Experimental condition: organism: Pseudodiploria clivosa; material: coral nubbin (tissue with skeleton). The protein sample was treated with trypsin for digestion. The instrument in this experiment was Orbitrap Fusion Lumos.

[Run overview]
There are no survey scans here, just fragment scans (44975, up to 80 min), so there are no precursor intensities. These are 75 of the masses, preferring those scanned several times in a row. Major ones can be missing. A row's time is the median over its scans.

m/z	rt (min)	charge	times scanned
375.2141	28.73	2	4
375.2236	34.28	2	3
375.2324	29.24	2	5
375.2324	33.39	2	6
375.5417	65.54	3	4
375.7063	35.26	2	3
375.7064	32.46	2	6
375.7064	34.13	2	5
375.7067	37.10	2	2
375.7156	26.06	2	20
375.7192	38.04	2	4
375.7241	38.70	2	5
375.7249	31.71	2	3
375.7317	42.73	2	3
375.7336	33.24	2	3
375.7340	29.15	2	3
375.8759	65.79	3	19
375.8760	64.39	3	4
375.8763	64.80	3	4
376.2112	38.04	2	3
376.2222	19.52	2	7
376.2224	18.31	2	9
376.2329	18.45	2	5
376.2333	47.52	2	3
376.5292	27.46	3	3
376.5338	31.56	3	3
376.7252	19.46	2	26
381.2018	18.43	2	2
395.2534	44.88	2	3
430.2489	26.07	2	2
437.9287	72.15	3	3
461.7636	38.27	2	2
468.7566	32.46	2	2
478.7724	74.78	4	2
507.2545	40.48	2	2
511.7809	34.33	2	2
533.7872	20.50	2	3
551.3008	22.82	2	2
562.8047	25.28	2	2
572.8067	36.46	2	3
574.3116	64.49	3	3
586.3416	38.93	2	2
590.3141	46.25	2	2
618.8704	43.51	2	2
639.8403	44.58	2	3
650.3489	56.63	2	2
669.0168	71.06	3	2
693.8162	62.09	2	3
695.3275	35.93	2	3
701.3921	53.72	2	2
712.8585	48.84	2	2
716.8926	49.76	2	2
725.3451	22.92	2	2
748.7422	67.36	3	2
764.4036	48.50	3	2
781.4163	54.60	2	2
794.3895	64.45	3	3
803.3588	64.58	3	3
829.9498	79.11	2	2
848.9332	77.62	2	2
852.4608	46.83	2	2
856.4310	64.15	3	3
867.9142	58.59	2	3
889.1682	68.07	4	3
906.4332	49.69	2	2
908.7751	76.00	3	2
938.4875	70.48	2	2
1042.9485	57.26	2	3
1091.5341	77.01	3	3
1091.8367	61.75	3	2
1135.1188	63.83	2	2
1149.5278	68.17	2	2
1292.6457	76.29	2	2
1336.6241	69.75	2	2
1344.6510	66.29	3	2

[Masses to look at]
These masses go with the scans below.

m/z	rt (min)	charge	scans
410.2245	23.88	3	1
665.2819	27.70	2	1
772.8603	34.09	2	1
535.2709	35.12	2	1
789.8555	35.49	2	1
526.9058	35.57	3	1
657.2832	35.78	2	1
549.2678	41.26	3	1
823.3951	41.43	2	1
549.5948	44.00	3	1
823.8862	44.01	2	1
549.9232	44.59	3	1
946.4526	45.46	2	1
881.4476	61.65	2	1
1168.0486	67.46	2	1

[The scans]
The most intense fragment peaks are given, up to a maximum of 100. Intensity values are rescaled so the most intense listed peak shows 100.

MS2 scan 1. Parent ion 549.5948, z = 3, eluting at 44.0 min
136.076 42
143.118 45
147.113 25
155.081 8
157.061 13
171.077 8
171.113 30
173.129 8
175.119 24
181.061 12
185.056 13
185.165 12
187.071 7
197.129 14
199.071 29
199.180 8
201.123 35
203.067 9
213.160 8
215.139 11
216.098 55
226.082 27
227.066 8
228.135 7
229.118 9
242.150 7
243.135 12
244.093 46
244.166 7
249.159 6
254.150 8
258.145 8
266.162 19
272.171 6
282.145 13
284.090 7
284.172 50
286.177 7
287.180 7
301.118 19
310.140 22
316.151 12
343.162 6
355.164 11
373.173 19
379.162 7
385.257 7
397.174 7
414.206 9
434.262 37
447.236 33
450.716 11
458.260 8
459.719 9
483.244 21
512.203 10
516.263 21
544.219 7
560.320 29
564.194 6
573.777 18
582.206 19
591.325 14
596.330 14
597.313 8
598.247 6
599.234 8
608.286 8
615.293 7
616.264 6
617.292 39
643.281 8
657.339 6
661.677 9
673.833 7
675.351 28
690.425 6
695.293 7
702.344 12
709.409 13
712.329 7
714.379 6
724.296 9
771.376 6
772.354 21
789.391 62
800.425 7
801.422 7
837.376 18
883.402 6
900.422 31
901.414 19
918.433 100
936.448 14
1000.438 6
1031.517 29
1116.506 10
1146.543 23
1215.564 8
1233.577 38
Best hit: NEGLSN(+0.98)IENDLYHK
Match confidence: almost certain
Close rivals: nothing close
Identified fragments: 136.076 (imm Y), 143.118 (int. GL-CO), 147.113 (y1), 171.113 (int. GL), 173.129 (int. LS-CO), 185.056 (int. SN(+0.98)-H2O), 187.071 (int. EG), 201.123 (int. LS), 203.067 (int. SN(+0.98)), 215.139 (int. IE-CO), 216.098 (a2), 226.082 (b2-H2O), 227.066 (b2-NH3), 229.118 (int. N(+0.98)I), 243.135 (int. IE), 244.093 (b2), 258.145 (int. GLS), 266.162 (y2-H2O), 284.090 (b3-NH3), 284.172 (y2), 301.118 (b3), 316.151 (int. LSN(+0.98)), 343.162 (int. NDL), 373.173 (int. GLSN(+0.98)), 397.174 (b4-NH3), 447.236 (y3), 450.716 (y7-H2O²⁺), 459.719 (y7²⁺), 516.263 (y8²⁺), 560.320 (y4), 573.777 (y9²⁺), 598.247 (b6-H2O), 599.234 (b6-NH3), 608.286 (y10-H2O²⁺), 616.264 (b6), 617.292 (y10²⁺), 657.339 (y5-H2O), 673.833 (y11²⁺), 675.351 (y5), 702.344 (y12²⁺), 771.376 (y6-H2O), 789.391 (y6), 900.422 (y7-H2O), 901.414 (y7-NH3), 918.433 (y7), 1031.517 (y8), 1146.543 (y9), 1215.564 (y10-H2O), 1233.577 (y10)

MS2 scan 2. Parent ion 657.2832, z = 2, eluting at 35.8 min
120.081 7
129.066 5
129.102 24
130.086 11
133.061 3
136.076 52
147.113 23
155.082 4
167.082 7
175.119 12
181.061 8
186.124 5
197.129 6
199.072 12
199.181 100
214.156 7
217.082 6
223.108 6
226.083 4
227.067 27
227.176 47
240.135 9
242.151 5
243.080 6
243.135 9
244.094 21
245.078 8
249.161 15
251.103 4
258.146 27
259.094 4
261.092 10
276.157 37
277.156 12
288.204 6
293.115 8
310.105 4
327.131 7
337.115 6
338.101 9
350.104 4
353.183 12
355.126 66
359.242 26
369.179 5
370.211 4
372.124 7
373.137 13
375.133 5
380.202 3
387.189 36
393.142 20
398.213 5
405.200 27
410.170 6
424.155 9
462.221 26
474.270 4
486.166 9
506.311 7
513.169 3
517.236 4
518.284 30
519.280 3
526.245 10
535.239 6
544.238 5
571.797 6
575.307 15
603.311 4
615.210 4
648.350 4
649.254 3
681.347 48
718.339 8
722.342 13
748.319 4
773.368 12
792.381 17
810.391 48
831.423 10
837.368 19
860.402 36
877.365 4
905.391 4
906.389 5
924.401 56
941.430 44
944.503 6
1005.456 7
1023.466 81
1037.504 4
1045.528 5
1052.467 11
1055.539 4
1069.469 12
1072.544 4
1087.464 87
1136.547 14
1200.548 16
Best hit: EDQMEYLEEK
Match confidence: almost certain
Close rivals: nothing close
Identified fragments: 129.102 (y1-H2O), 130.086 (y1-NH3), 136.076 (imm Y), 147.113 (y1), 217.082 (a2), 227.067 (b2-H2O), 243.080 (int. ME-H2O), 243.135 (int. LE), 244.094 (int. DQ), 245.078 (b2), 249.161 (int. YL-CO), 258.146 (y2-H2O), 259.094 (int. EE), 261.092 (int. ME), 276.157 (y2), 277.156 (int. YL), 293.115 (int. EY), 355.126 (b3-H2O), 373.137 (b3), 375.133 (int. DQM), 387.189 (y3-H2O), 405.200 (y3), 424.155 (int. MEY), 486.166 (b4-H2O), 518.284 (y4), 526.245 (y8-H2O²⁺), 535.239 (int. EYLE), 615.210 (b5-H2O), 681.347 (y5), 792.381 (y6-H2O), 810.391 (y6), 924.401 (y7-NH3), 941.430 (y7), 1052.467 (y8-NH3)

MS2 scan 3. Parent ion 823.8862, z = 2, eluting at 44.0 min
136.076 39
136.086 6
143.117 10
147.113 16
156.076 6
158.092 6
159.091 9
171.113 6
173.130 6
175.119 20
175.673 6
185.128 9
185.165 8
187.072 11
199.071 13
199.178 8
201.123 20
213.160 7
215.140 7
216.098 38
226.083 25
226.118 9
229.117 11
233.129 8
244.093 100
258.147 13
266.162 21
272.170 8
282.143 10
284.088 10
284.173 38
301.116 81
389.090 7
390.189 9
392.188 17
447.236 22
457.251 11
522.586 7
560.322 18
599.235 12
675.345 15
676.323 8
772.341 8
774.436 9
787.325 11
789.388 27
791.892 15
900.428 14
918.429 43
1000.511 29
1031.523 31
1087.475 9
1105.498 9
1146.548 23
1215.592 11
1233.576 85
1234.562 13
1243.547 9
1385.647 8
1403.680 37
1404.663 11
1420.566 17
The same neutral mass as scan 1, in a different charge state and at about the same time. Shared peaks include scan 1's y3, y4, y5, y6, y7, y8, y9 and y10.
Best hit: NEGLSN(+0.98)IENDLYHK
Match confidence: almost certain
Close rivals: nothing close
Identified fragments: 136.076 (imm Y), 143.117 (int. GL-CO), 147.113 (y1), 171.113 (int. GL), 173.130 (int. LS-CO), 187.072 (int. EG), 201.123 (int. LS), 216.098 (a2), 226.083 (b2-H2O), 229.117 (int. N(+0.98)I), 244.093 (b2), 258.147 (int. GLS), 266.162 (y2-H2O), 284.088 (b3-NH3), 284.173 (y2), 301.116 (b3), 447.236 (y3), 560.322 (y4), 599.235 (b6-NH3), 675.345 (y5), 789.388 (y6), 900.428 (y7-H2O), 918.429 (y7), 1031.523 (y8), 1146.548 (y9), 1233.576 (y10), 1403.680 (y12)

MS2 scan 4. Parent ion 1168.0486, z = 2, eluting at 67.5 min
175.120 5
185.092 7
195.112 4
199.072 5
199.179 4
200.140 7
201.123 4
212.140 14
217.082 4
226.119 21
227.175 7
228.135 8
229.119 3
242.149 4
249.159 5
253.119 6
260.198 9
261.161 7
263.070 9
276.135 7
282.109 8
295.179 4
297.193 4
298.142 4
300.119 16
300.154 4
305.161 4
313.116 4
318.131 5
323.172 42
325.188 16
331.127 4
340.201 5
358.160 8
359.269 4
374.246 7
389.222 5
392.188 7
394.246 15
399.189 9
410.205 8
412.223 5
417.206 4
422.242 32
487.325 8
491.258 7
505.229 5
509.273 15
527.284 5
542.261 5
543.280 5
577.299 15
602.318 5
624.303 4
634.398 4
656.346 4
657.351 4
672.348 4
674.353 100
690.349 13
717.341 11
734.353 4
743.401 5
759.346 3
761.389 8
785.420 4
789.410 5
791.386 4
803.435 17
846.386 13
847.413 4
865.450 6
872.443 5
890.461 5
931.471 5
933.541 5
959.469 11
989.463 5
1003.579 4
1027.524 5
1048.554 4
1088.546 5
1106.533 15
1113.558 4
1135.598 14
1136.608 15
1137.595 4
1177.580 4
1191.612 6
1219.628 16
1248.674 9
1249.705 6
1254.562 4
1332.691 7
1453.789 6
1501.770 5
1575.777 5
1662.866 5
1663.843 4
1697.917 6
Best hit: IYDM(+15.99)DNDGFISN(+0.98)GELFQVLK
Match confidence: highly likely
Close rivals: nothing close
Identified fragments: 249.159 (a2), 260.198 (y2), 359.269 (y3), 392.188 (b3), 487.325 (y4), 634.398 (y5), 933.541 (y8), 1048.554 (y9), 1135.598 (y10), 1136.608 (y10+i), 1248.674 (y11), 1663.843 (y15-H2O)

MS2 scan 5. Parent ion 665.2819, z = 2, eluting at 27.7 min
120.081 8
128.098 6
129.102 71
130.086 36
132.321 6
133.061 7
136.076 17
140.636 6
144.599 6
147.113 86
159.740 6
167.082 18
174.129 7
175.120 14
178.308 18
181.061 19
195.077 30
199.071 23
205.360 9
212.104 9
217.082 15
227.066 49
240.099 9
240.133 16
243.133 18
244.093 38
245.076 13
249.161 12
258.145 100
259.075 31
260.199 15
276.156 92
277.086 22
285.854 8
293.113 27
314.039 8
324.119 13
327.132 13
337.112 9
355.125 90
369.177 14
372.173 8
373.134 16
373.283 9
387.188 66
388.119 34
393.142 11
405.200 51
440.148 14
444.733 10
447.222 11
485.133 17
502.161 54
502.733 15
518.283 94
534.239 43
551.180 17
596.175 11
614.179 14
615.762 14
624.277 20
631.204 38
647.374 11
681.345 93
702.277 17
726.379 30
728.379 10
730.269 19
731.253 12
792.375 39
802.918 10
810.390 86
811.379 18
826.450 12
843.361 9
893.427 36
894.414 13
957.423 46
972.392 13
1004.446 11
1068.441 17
Relative to scan 2, this peptide measures about 16.00 Da heavier. Recurring here: that scan's b2, b3, y1, y2, y3, y4, y5 and y6. Moved by the same mass: scan 2's y7 to 957.423.
Best hit: EDQM(+15.99)EYLEEK
Match confidence: almost certain
Close rivals: nothing close
Identified fragments: 129.102 (y1-H2O), 130.086 (y1-NH3), 136.076 (imm Y), 147.113 (y1), 217.082 (a2), 227.066 (b2-H2O), 243.133 (int. LE), 244.093 (int. DQ), 245.076 (b2), 258.145 (y2-H2O), 259.075 (int. M(+15.99)E-H2O), 276.156 (y2), 277.086 (int. M(+15.99)E), 293.113 (int. EY), 355.125 (b3-H2O), 372.173 (int. LEE), 373.134 (b3), 387.188 (y3-H2O), 405.200 (y3), 440.148 (int. M(+15.99)EY), 502.161 (b4-H2O), 518.283 (y4), 534.239 (y8-H2O²⁺), 631.204 (b5-H2O), 681.345 (y5), 792.375 (y6-H2O), 810.390 (y6), 893.427 (y7-CH4SO), 957.423 (y7), 1068.441 (y8-NH3)

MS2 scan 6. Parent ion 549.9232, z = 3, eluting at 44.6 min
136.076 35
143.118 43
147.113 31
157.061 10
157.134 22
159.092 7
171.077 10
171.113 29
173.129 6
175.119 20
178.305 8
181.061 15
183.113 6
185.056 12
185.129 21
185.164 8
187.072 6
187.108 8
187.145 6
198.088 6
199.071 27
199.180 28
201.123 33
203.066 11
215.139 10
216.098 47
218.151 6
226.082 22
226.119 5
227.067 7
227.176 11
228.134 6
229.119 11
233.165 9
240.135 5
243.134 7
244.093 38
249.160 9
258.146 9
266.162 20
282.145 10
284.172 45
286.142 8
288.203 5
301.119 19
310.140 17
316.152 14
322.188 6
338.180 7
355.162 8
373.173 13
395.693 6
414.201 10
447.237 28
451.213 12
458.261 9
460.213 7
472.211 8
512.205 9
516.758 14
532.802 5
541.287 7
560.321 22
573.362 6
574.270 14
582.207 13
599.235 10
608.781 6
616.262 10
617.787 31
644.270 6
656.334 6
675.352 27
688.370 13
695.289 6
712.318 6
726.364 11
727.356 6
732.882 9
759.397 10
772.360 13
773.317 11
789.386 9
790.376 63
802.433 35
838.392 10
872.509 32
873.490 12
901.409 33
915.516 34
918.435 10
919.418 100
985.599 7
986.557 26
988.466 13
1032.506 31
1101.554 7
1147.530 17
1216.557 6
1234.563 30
Compared with scan 1, this peptide measures about 0.99 Da heavier. Recurring here: that scan's b2, b3, b6, y1, y2, y3, y4 and y5. Shifted by that mass, divided by the ion's charge: scan 1's y6 to 790.376, y7 to 919.418, y7²⁺ to 460.213, y8 to 1032.506, y8²⁺ to 516.758.
Best hit: NEGLSN(+0.98)IEN(+0.98)DLYHK
Match confidence: almost certain
Close rivals: nothing close
Identified fragments: 136.076 (imm Y), 143.118 (int. GL-CO), 147.113 (y1), 171.113 (int. GL), 173.129 (int. LS-CO), 183.113 (int. LS-H2O), 185.056 (int. SN(+0.98)-H2O), 187.072 (int. EG), 201.123 (int. LS), 203.066 (int. SN(+0.98)), 215.139 (int. IE-CO), 216.098 (a2), 226.082 (b2-H2O), 227.067 (b2-NH3), 229.119 (int. N(+0.98)I), 240.135 (int. GLS-H2O), 243.134 (int. IE), 244.093 (b2), 258.146 (int. GLS), 266.162 (y2-H2O), 284.172 (y2), 301.119 (b3), 316.152 (int. LSN(+0.98)), 338.180 (y5²⁺), 373.173 (int. GLSN(+0.98)), 395.693 (y6²⁺), 414.201 (b4), 447.237 (y3), 451.213 (y7-H2O²⁺), 460.213 (y7²⁺), 516.758 (y8²⁺), 560.321 (y4), 574.270 (y9²⁺), 599.235 (b6-NH3), 608.781 (y10-H2O²⁺), 616.262 (b6), 617.787 (y10²⁺), 675.352 (y5), 712.318 (b7-NH3), 772.360 (y6-H2O), 790.376 (y6), 901.409 (y7-H2O), 919.418 (y7), 1032.506 (y8), 1147.530 (y9), 1216.557 (y10-H2O), 1234.563 (y10)

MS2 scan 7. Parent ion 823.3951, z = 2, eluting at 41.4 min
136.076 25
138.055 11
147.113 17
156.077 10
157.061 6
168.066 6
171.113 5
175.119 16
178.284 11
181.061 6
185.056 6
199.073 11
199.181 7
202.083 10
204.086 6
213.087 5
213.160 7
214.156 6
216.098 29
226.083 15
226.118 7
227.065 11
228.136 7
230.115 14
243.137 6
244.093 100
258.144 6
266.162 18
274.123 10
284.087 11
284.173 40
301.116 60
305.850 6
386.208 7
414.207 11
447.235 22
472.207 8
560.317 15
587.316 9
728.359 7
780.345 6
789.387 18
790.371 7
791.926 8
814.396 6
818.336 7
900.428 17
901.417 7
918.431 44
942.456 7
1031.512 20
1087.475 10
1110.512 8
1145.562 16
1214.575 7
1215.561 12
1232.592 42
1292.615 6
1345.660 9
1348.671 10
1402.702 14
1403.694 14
Against scan 3, the neutral mass is about 0.98 Da lighter. Recurring here: scan 3's b3, y1, y2, y3, y4, y6, y7 and y8. Shifted by that mass: that scan's y9 to 1145.562, y10 to 1232.592, y12 to 1402.702.
Best hit: NEGLSNIENDLYHK
Match confidence: almost certain
Close rivals: nothing close
Identified fragments: 136.076 (imm Y), 147.113 (y1), 171.113 (int. GL), 202.083 (int. SN), 216.098 (a2), 226.083 (b2-H2O), 227.065 (b2-NH3), 228.136 (int. NI), 244.093 (b2), 258.144 (int. GLS), 266.162 (y2-H2O), 284.087 (b3-NH3), 284.173 (y2), 301.116 (b3), 447.235 (y3), 472.207 (int. IEND), 560.317 (y4), 728.359 (b7), 789.387 (y6), 814.396 (prec-H2O²⁺), 900.428 (y7-H2O), 901.417 (y7-NH3), 918.431 (y7), 1031.512 (y8), 1145.562 (y9), 1214.575 (y10-H2O), 1215.561 (y10-NH3), 1232.592 (y10), 1345.660 (y11), 1402.702 (y12), 1403.694 (y12+i)

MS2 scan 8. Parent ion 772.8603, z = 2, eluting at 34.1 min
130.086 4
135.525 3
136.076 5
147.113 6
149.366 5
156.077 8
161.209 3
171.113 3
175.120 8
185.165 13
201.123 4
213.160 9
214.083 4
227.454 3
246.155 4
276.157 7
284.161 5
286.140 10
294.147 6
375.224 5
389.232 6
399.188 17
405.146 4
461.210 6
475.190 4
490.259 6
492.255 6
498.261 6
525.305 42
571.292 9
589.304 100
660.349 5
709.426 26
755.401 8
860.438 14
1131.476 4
Best hit: none found

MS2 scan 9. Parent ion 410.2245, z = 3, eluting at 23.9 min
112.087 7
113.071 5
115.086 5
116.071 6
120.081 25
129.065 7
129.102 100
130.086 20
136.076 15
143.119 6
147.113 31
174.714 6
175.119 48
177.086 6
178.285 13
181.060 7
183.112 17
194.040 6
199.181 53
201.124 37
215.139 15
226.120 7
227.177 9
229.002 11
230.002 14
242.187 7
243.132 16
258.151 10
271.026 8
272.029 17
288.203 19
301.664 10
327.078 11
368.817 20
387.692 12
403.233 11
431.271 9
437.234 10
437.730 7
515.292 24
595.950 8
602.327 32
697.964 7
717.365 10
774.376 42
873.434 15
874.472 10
Best hit: LIEVGDSPKDR
Match confidence: almost certain
Close rivals: nothing close
Identified fragments: 112.087 (imm R-NH3), 175.119 (y1), 199.181 (a2), 227.177 (b2), 258.151 (y4²⁺), 301.664 (y5²⁺), 387.692 (y7²⁺), 437.234 (y8²⁺), 515.292 (y4), 602.327 (y5), 717.365 (y6), 774.376 (y7), 873.434 (y8)

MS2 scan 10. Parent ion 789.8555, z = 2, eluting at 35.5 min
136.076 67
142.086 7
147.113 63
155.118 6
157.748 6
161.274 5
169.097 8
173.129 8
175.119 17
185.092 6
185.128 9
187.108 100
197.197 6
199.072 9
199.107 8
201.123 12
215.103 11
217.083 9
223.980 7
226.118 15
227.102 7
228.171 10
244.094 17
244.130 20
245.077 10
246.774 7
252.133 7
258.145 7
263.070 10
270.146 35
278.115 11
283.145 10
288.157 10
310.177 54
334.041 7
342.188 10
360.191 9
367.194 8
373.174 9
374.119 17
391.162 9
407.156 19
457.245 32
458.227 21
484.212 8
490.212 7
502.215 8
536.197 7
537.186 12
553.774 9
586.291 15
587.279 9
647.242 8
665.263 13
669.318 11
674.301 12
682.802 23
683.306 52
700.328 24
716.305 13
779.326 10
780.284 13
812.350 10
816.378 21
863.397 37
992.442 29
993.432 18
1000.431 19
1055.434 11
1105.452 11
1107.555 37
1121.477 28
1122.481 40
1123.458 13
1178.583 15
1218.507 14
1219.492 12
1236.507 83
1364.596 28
Best hit: unassigned

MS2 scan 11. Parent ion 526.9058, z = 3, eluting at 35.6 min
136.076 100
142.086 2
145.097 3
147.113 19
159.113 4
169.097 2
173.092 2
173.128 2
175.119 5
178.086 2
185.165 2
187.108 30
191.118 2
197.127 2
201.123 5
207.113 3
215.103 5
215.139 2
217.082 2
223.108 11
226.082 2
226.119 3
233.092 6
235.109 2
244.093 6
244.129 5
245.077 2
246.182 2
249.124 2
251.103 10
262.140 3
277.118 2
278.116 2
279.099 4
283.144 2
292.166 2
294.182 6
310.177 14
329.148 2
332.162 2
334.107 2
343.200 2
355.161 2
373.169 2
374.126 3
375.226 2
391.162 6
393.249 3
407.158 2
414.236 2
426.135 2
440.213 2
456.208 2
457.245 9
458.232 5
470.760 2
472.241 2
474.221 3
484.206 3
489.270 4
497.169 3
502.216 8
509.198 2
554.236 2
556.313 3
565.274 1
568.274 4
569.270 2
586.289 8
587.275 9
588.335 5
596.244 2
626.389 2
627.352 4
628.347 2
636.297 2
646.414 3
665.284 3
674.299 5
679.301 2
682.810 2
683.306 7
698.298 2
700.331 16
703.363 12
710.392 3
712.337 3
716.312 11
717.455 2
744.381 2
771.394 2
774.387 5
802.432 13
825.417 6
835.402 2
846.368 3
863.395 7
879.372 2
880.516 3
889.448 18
Best hit: no confident match

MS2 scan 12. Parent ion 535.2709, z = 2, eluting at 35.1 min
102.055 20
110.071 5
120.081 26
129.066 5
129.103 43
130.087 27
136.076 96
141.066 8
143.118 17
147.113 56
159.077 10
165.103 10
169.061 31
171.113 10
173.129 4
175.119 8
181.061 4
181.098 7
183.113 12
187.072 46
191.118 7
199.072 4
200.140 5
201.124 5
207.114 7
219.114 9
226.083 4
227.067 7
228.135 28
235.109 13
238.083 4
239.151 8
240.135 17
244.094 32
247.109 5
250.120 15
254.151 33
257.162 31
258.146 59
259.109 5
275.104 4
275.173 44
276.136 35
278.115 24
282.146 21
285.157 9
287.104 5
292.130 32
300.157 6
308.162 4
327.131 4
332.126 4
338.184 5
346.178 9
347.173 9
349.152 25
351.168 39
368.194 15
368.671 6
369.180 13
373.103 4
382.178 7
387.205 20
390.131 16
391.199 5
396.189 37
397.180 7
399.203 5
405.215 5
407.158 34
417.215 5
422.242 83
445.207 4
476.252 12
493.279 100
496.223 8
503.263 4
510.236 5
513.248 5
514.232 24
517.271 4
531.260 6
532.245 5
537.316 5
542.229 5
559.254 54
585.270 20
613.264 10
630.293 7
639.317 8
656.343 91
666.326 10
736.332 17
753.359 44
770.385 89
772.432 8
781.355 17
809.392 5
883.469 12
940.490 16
Best hit: EGLNYAFQK
Match confidence: almost certain
Close rivals: nothing close
Identified fragments: 102.055 (a1), 120.081 (imm F), 129.103 (y1-H2O), 130.087 (y1-NH3), 136.076 (imm Y), 143.118 (int. GL-CO), 147.113 (y1), 159.077 (a2), 169.061 (b2-H2O), 171.113 (int. GL), 187.072 (b2), 191.118 (int. AF-CO), 200.140 (int. LN-CO), 207.114 (int. YA-CO), 219.114 (int. AF), 228.135 (int. LN), 235.109 (int. YA), 250.120 (int. NY-CO), 257.162 (y2-H2O), 258.146 (y2-NH3), 275.173 (y2), 276.136 (int. FQ), 278.115 (int. NY), 282.146 (b3-H2O), 285.157 (int. GLN), 300.157 (b3), 347.173 (int. AFQ), 349.152 (int. NYA), 382.178 (int. YAF), 391.199 (int. LNY), 396.189 (b4-H2O), 405.215 (y3-NH3), 422.242 (y3), 476.252 (y4-NH3), 493.279 (y4), 496.223 (int. NYAF), 510.236 (int. YAFQ), 559.254 (b5-H2O), 630.293 (b6-H2O), 639.317 (y5-NH3), 656.343 (y5), 753.359 (y6-NH3), 770.385 (y6), 883.469 (y7), 940.490 (y8)

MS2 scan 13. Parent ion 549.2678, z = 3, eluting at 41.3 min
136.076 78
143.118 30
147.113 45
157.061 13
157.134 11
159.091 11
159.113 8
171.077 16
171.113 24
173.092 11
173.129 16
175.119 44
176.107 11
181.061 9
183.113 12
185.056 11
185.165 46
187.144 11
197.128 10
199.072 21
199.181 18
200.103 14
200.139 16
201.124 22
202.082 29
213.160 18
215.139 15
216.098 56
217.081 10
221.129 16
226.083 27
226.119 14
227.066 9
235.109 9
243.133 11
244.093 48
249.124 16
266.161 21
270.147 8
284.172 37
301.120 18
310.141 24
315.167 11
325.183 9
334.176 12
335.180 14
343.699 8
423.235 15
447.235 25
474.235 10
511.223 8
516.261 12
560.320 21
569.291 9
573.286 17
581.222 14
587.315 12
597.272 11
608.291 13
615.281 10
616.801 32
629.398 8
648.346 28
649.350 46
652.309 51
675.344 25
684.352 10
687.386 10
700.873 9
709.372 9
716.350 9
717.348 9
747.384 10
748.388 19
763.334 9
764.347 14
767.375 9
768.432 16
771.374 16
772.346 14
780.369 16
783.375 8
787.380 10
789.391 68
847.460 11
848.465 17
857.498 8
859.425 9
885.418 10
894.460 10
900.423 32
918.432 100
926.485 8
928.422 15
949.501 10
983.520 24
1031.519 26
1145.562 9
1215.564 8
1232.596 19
Same neutral mass as scan 7, in a different charge state and at about the same time. Shared peaks include scan 7's y2, y3, y4, y6, y7, y8, y9 and y10.
Best hit: NEGLSNIENDLYHK
Match confidence: almost certain
Close rivals: nothing close
Identified fragments: 136.076 (imm Y), 143.118 (int. GL-CO), 147.113 (y1), 171.113 (int. GL), 173.129 (int. LS-CO), 183.113 (int. LS-H2O), 201.124 (int. LS), 202.082 (int. SN), 215.139 (int. IE-CO), 216.098 (a2), 226.083 (b2-H2O), 227.066 (b2-NH3), 243.133 (int. IE), 244.093 (b2), 266.161 (y2-H2O), 284.172 (y2), 301.120 (b3), 315.167 (int. LSN), 447.235 (y3), 516.261 (y8²⁺), 560.320 (y4), 573.286 (y9²⁺), 597.272 (b6-H2O), 608.291 (y10-NH3²⁺), 615.281 (b6), 616.801 (y10²⁺), 675.344 (y5), 771.374 (y6-H2O), 789.391 (y6), 900.423 (y7-H2O), 918.432 (y7), 1031.519 (y8), 1145.562 (y9), 1215.564 (y10-NH3), 1232.596 (y10)

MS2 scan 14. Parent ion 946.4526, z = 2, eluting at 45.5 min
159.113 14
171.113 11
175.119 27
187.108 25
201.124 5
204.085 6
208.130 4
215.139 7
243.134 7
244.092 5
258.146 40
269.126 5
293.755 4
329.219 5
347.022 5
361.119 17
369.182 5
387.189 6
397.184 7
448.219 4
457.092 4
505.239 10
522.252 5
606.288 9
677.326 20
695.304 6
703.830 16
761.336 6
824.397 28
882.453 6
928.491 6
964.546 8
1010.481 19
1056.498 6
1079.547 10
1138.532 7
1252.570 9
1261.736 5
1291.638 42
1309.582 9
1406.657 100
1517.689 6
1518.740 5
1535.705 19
Best hit: SVAVEPGNQWFATGSADR
Match confidence: almost certain
Close rivals: nothing close
Identified fragments: 159.113 (a2), 171.113 (int. VA), 175.119 (y1), 187.108 (b2), 258.146 (b3), 269.126 (int. PGN), 397.184 (int. PGNQ), 448.219 (y4), 505.239 (y5), 606.288 (y6), 677.326 (y7), 703.830 (y13²⁺), 824.397 (y8), 1010.481 (y9), 1138.532 (y10), 1252.570 (y11), 1309.582 (y12), 1406.657 (y13), 1517.689 (y14-H2O), 1535.705 (y14)

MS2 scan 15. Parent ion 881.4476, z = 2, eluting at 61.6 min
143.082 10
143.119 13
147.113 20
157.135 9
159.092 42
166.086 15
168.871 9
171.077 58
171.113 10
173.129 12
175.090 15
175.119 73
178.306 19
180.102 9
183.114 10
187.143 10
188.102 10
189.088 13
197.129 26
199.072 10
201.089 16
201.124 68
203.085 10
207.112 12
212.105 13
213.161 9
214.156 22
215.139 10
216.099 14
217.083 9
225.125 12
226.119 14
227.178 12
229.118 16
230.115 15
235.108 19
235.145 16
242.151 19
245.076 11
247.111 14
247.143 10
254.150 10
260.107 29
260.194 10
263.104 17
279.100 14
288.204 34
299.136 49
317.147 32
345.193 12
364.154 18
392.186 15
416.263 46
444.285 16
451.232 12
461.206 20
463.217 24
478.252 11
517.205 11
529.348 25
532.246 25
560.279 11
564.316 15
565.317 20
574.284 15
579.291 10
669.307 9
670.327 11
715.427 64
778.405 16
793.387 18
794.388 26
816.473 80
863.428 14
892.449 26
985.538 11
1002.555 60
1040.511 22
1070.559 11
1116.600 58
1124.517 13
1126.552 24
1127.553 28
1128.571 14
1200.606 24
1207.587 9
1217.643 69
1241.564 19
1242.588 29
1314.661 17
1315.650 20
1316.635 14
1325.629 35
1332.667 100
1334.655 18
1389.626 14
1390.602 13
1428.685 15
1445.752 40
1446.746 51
Best hit: STQLDTNWTWLQLR
Match confidence: almost certain
Close rivals: nothing close
Identified fragments: 159.092 (imm W), 171.077 (b2-H2O), 175.119 (y1), 188.102 (int. TN-CO), 189.088 (b2), 199.072 (int. DT-H2O), 201.124 (int. LD-CO), 212.105 (int. TQ-H2O), 214.156 (int. QL-CO), 216.099 (int. TN), 217.083 (int. DT), 229.118 (int. LD), 230.115 (int. TQ), 242.151 (int. QL), 288.204 (y2), 299.136 (b3-H2O), 317.147 (b3), 416.263 (y3), 517.205 (int. DTNW), 529.348 (y4), 715.427 (y5), 778.405 (y12-H2O²⁺), 816.473 (y6), 985.538 (y7-NH3), 1002.555 (y7), 1116.600 (y8), 1200.606 (y9-NH3), 1217.643 (y9), 1314.661 (y10-H2O), 1315.650 (y10-NH3), 1332.667 (y10), 1445.752 (y11), 1446.746 (y11+i)

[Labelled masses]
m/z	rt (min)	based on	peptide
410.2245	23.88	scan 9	LIEVGDSPKDR
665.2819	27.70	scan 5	EDQM(+15.99)EYLEEK
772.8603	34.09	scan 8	unlabelled
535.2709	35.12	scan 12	EGLNYAFQK
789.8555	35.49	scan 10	unlabelled
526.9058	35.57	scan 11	unlabelled
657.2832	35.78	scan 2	EDQMEYLEEK
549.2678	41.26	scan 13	NEGLSNIENDLYHK
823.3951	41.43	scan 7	NEGLSNIENDLYHK
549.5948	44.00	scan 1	NEGLSN(+0.98)IENDLYHK
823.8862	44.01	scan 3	NEGLSN(+0.98)IENDLYHK
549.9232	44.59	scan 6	NEGLSN(+0.98)IEN(+0.98)DLYHK
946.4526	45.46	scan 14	SVAVEPGNQWFATGSADR
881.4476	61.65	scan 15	STQLDTNWTWLQLR
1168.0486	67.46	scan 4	IYDM(+15.99)DNDGFISN(+0.98)GELFQVLK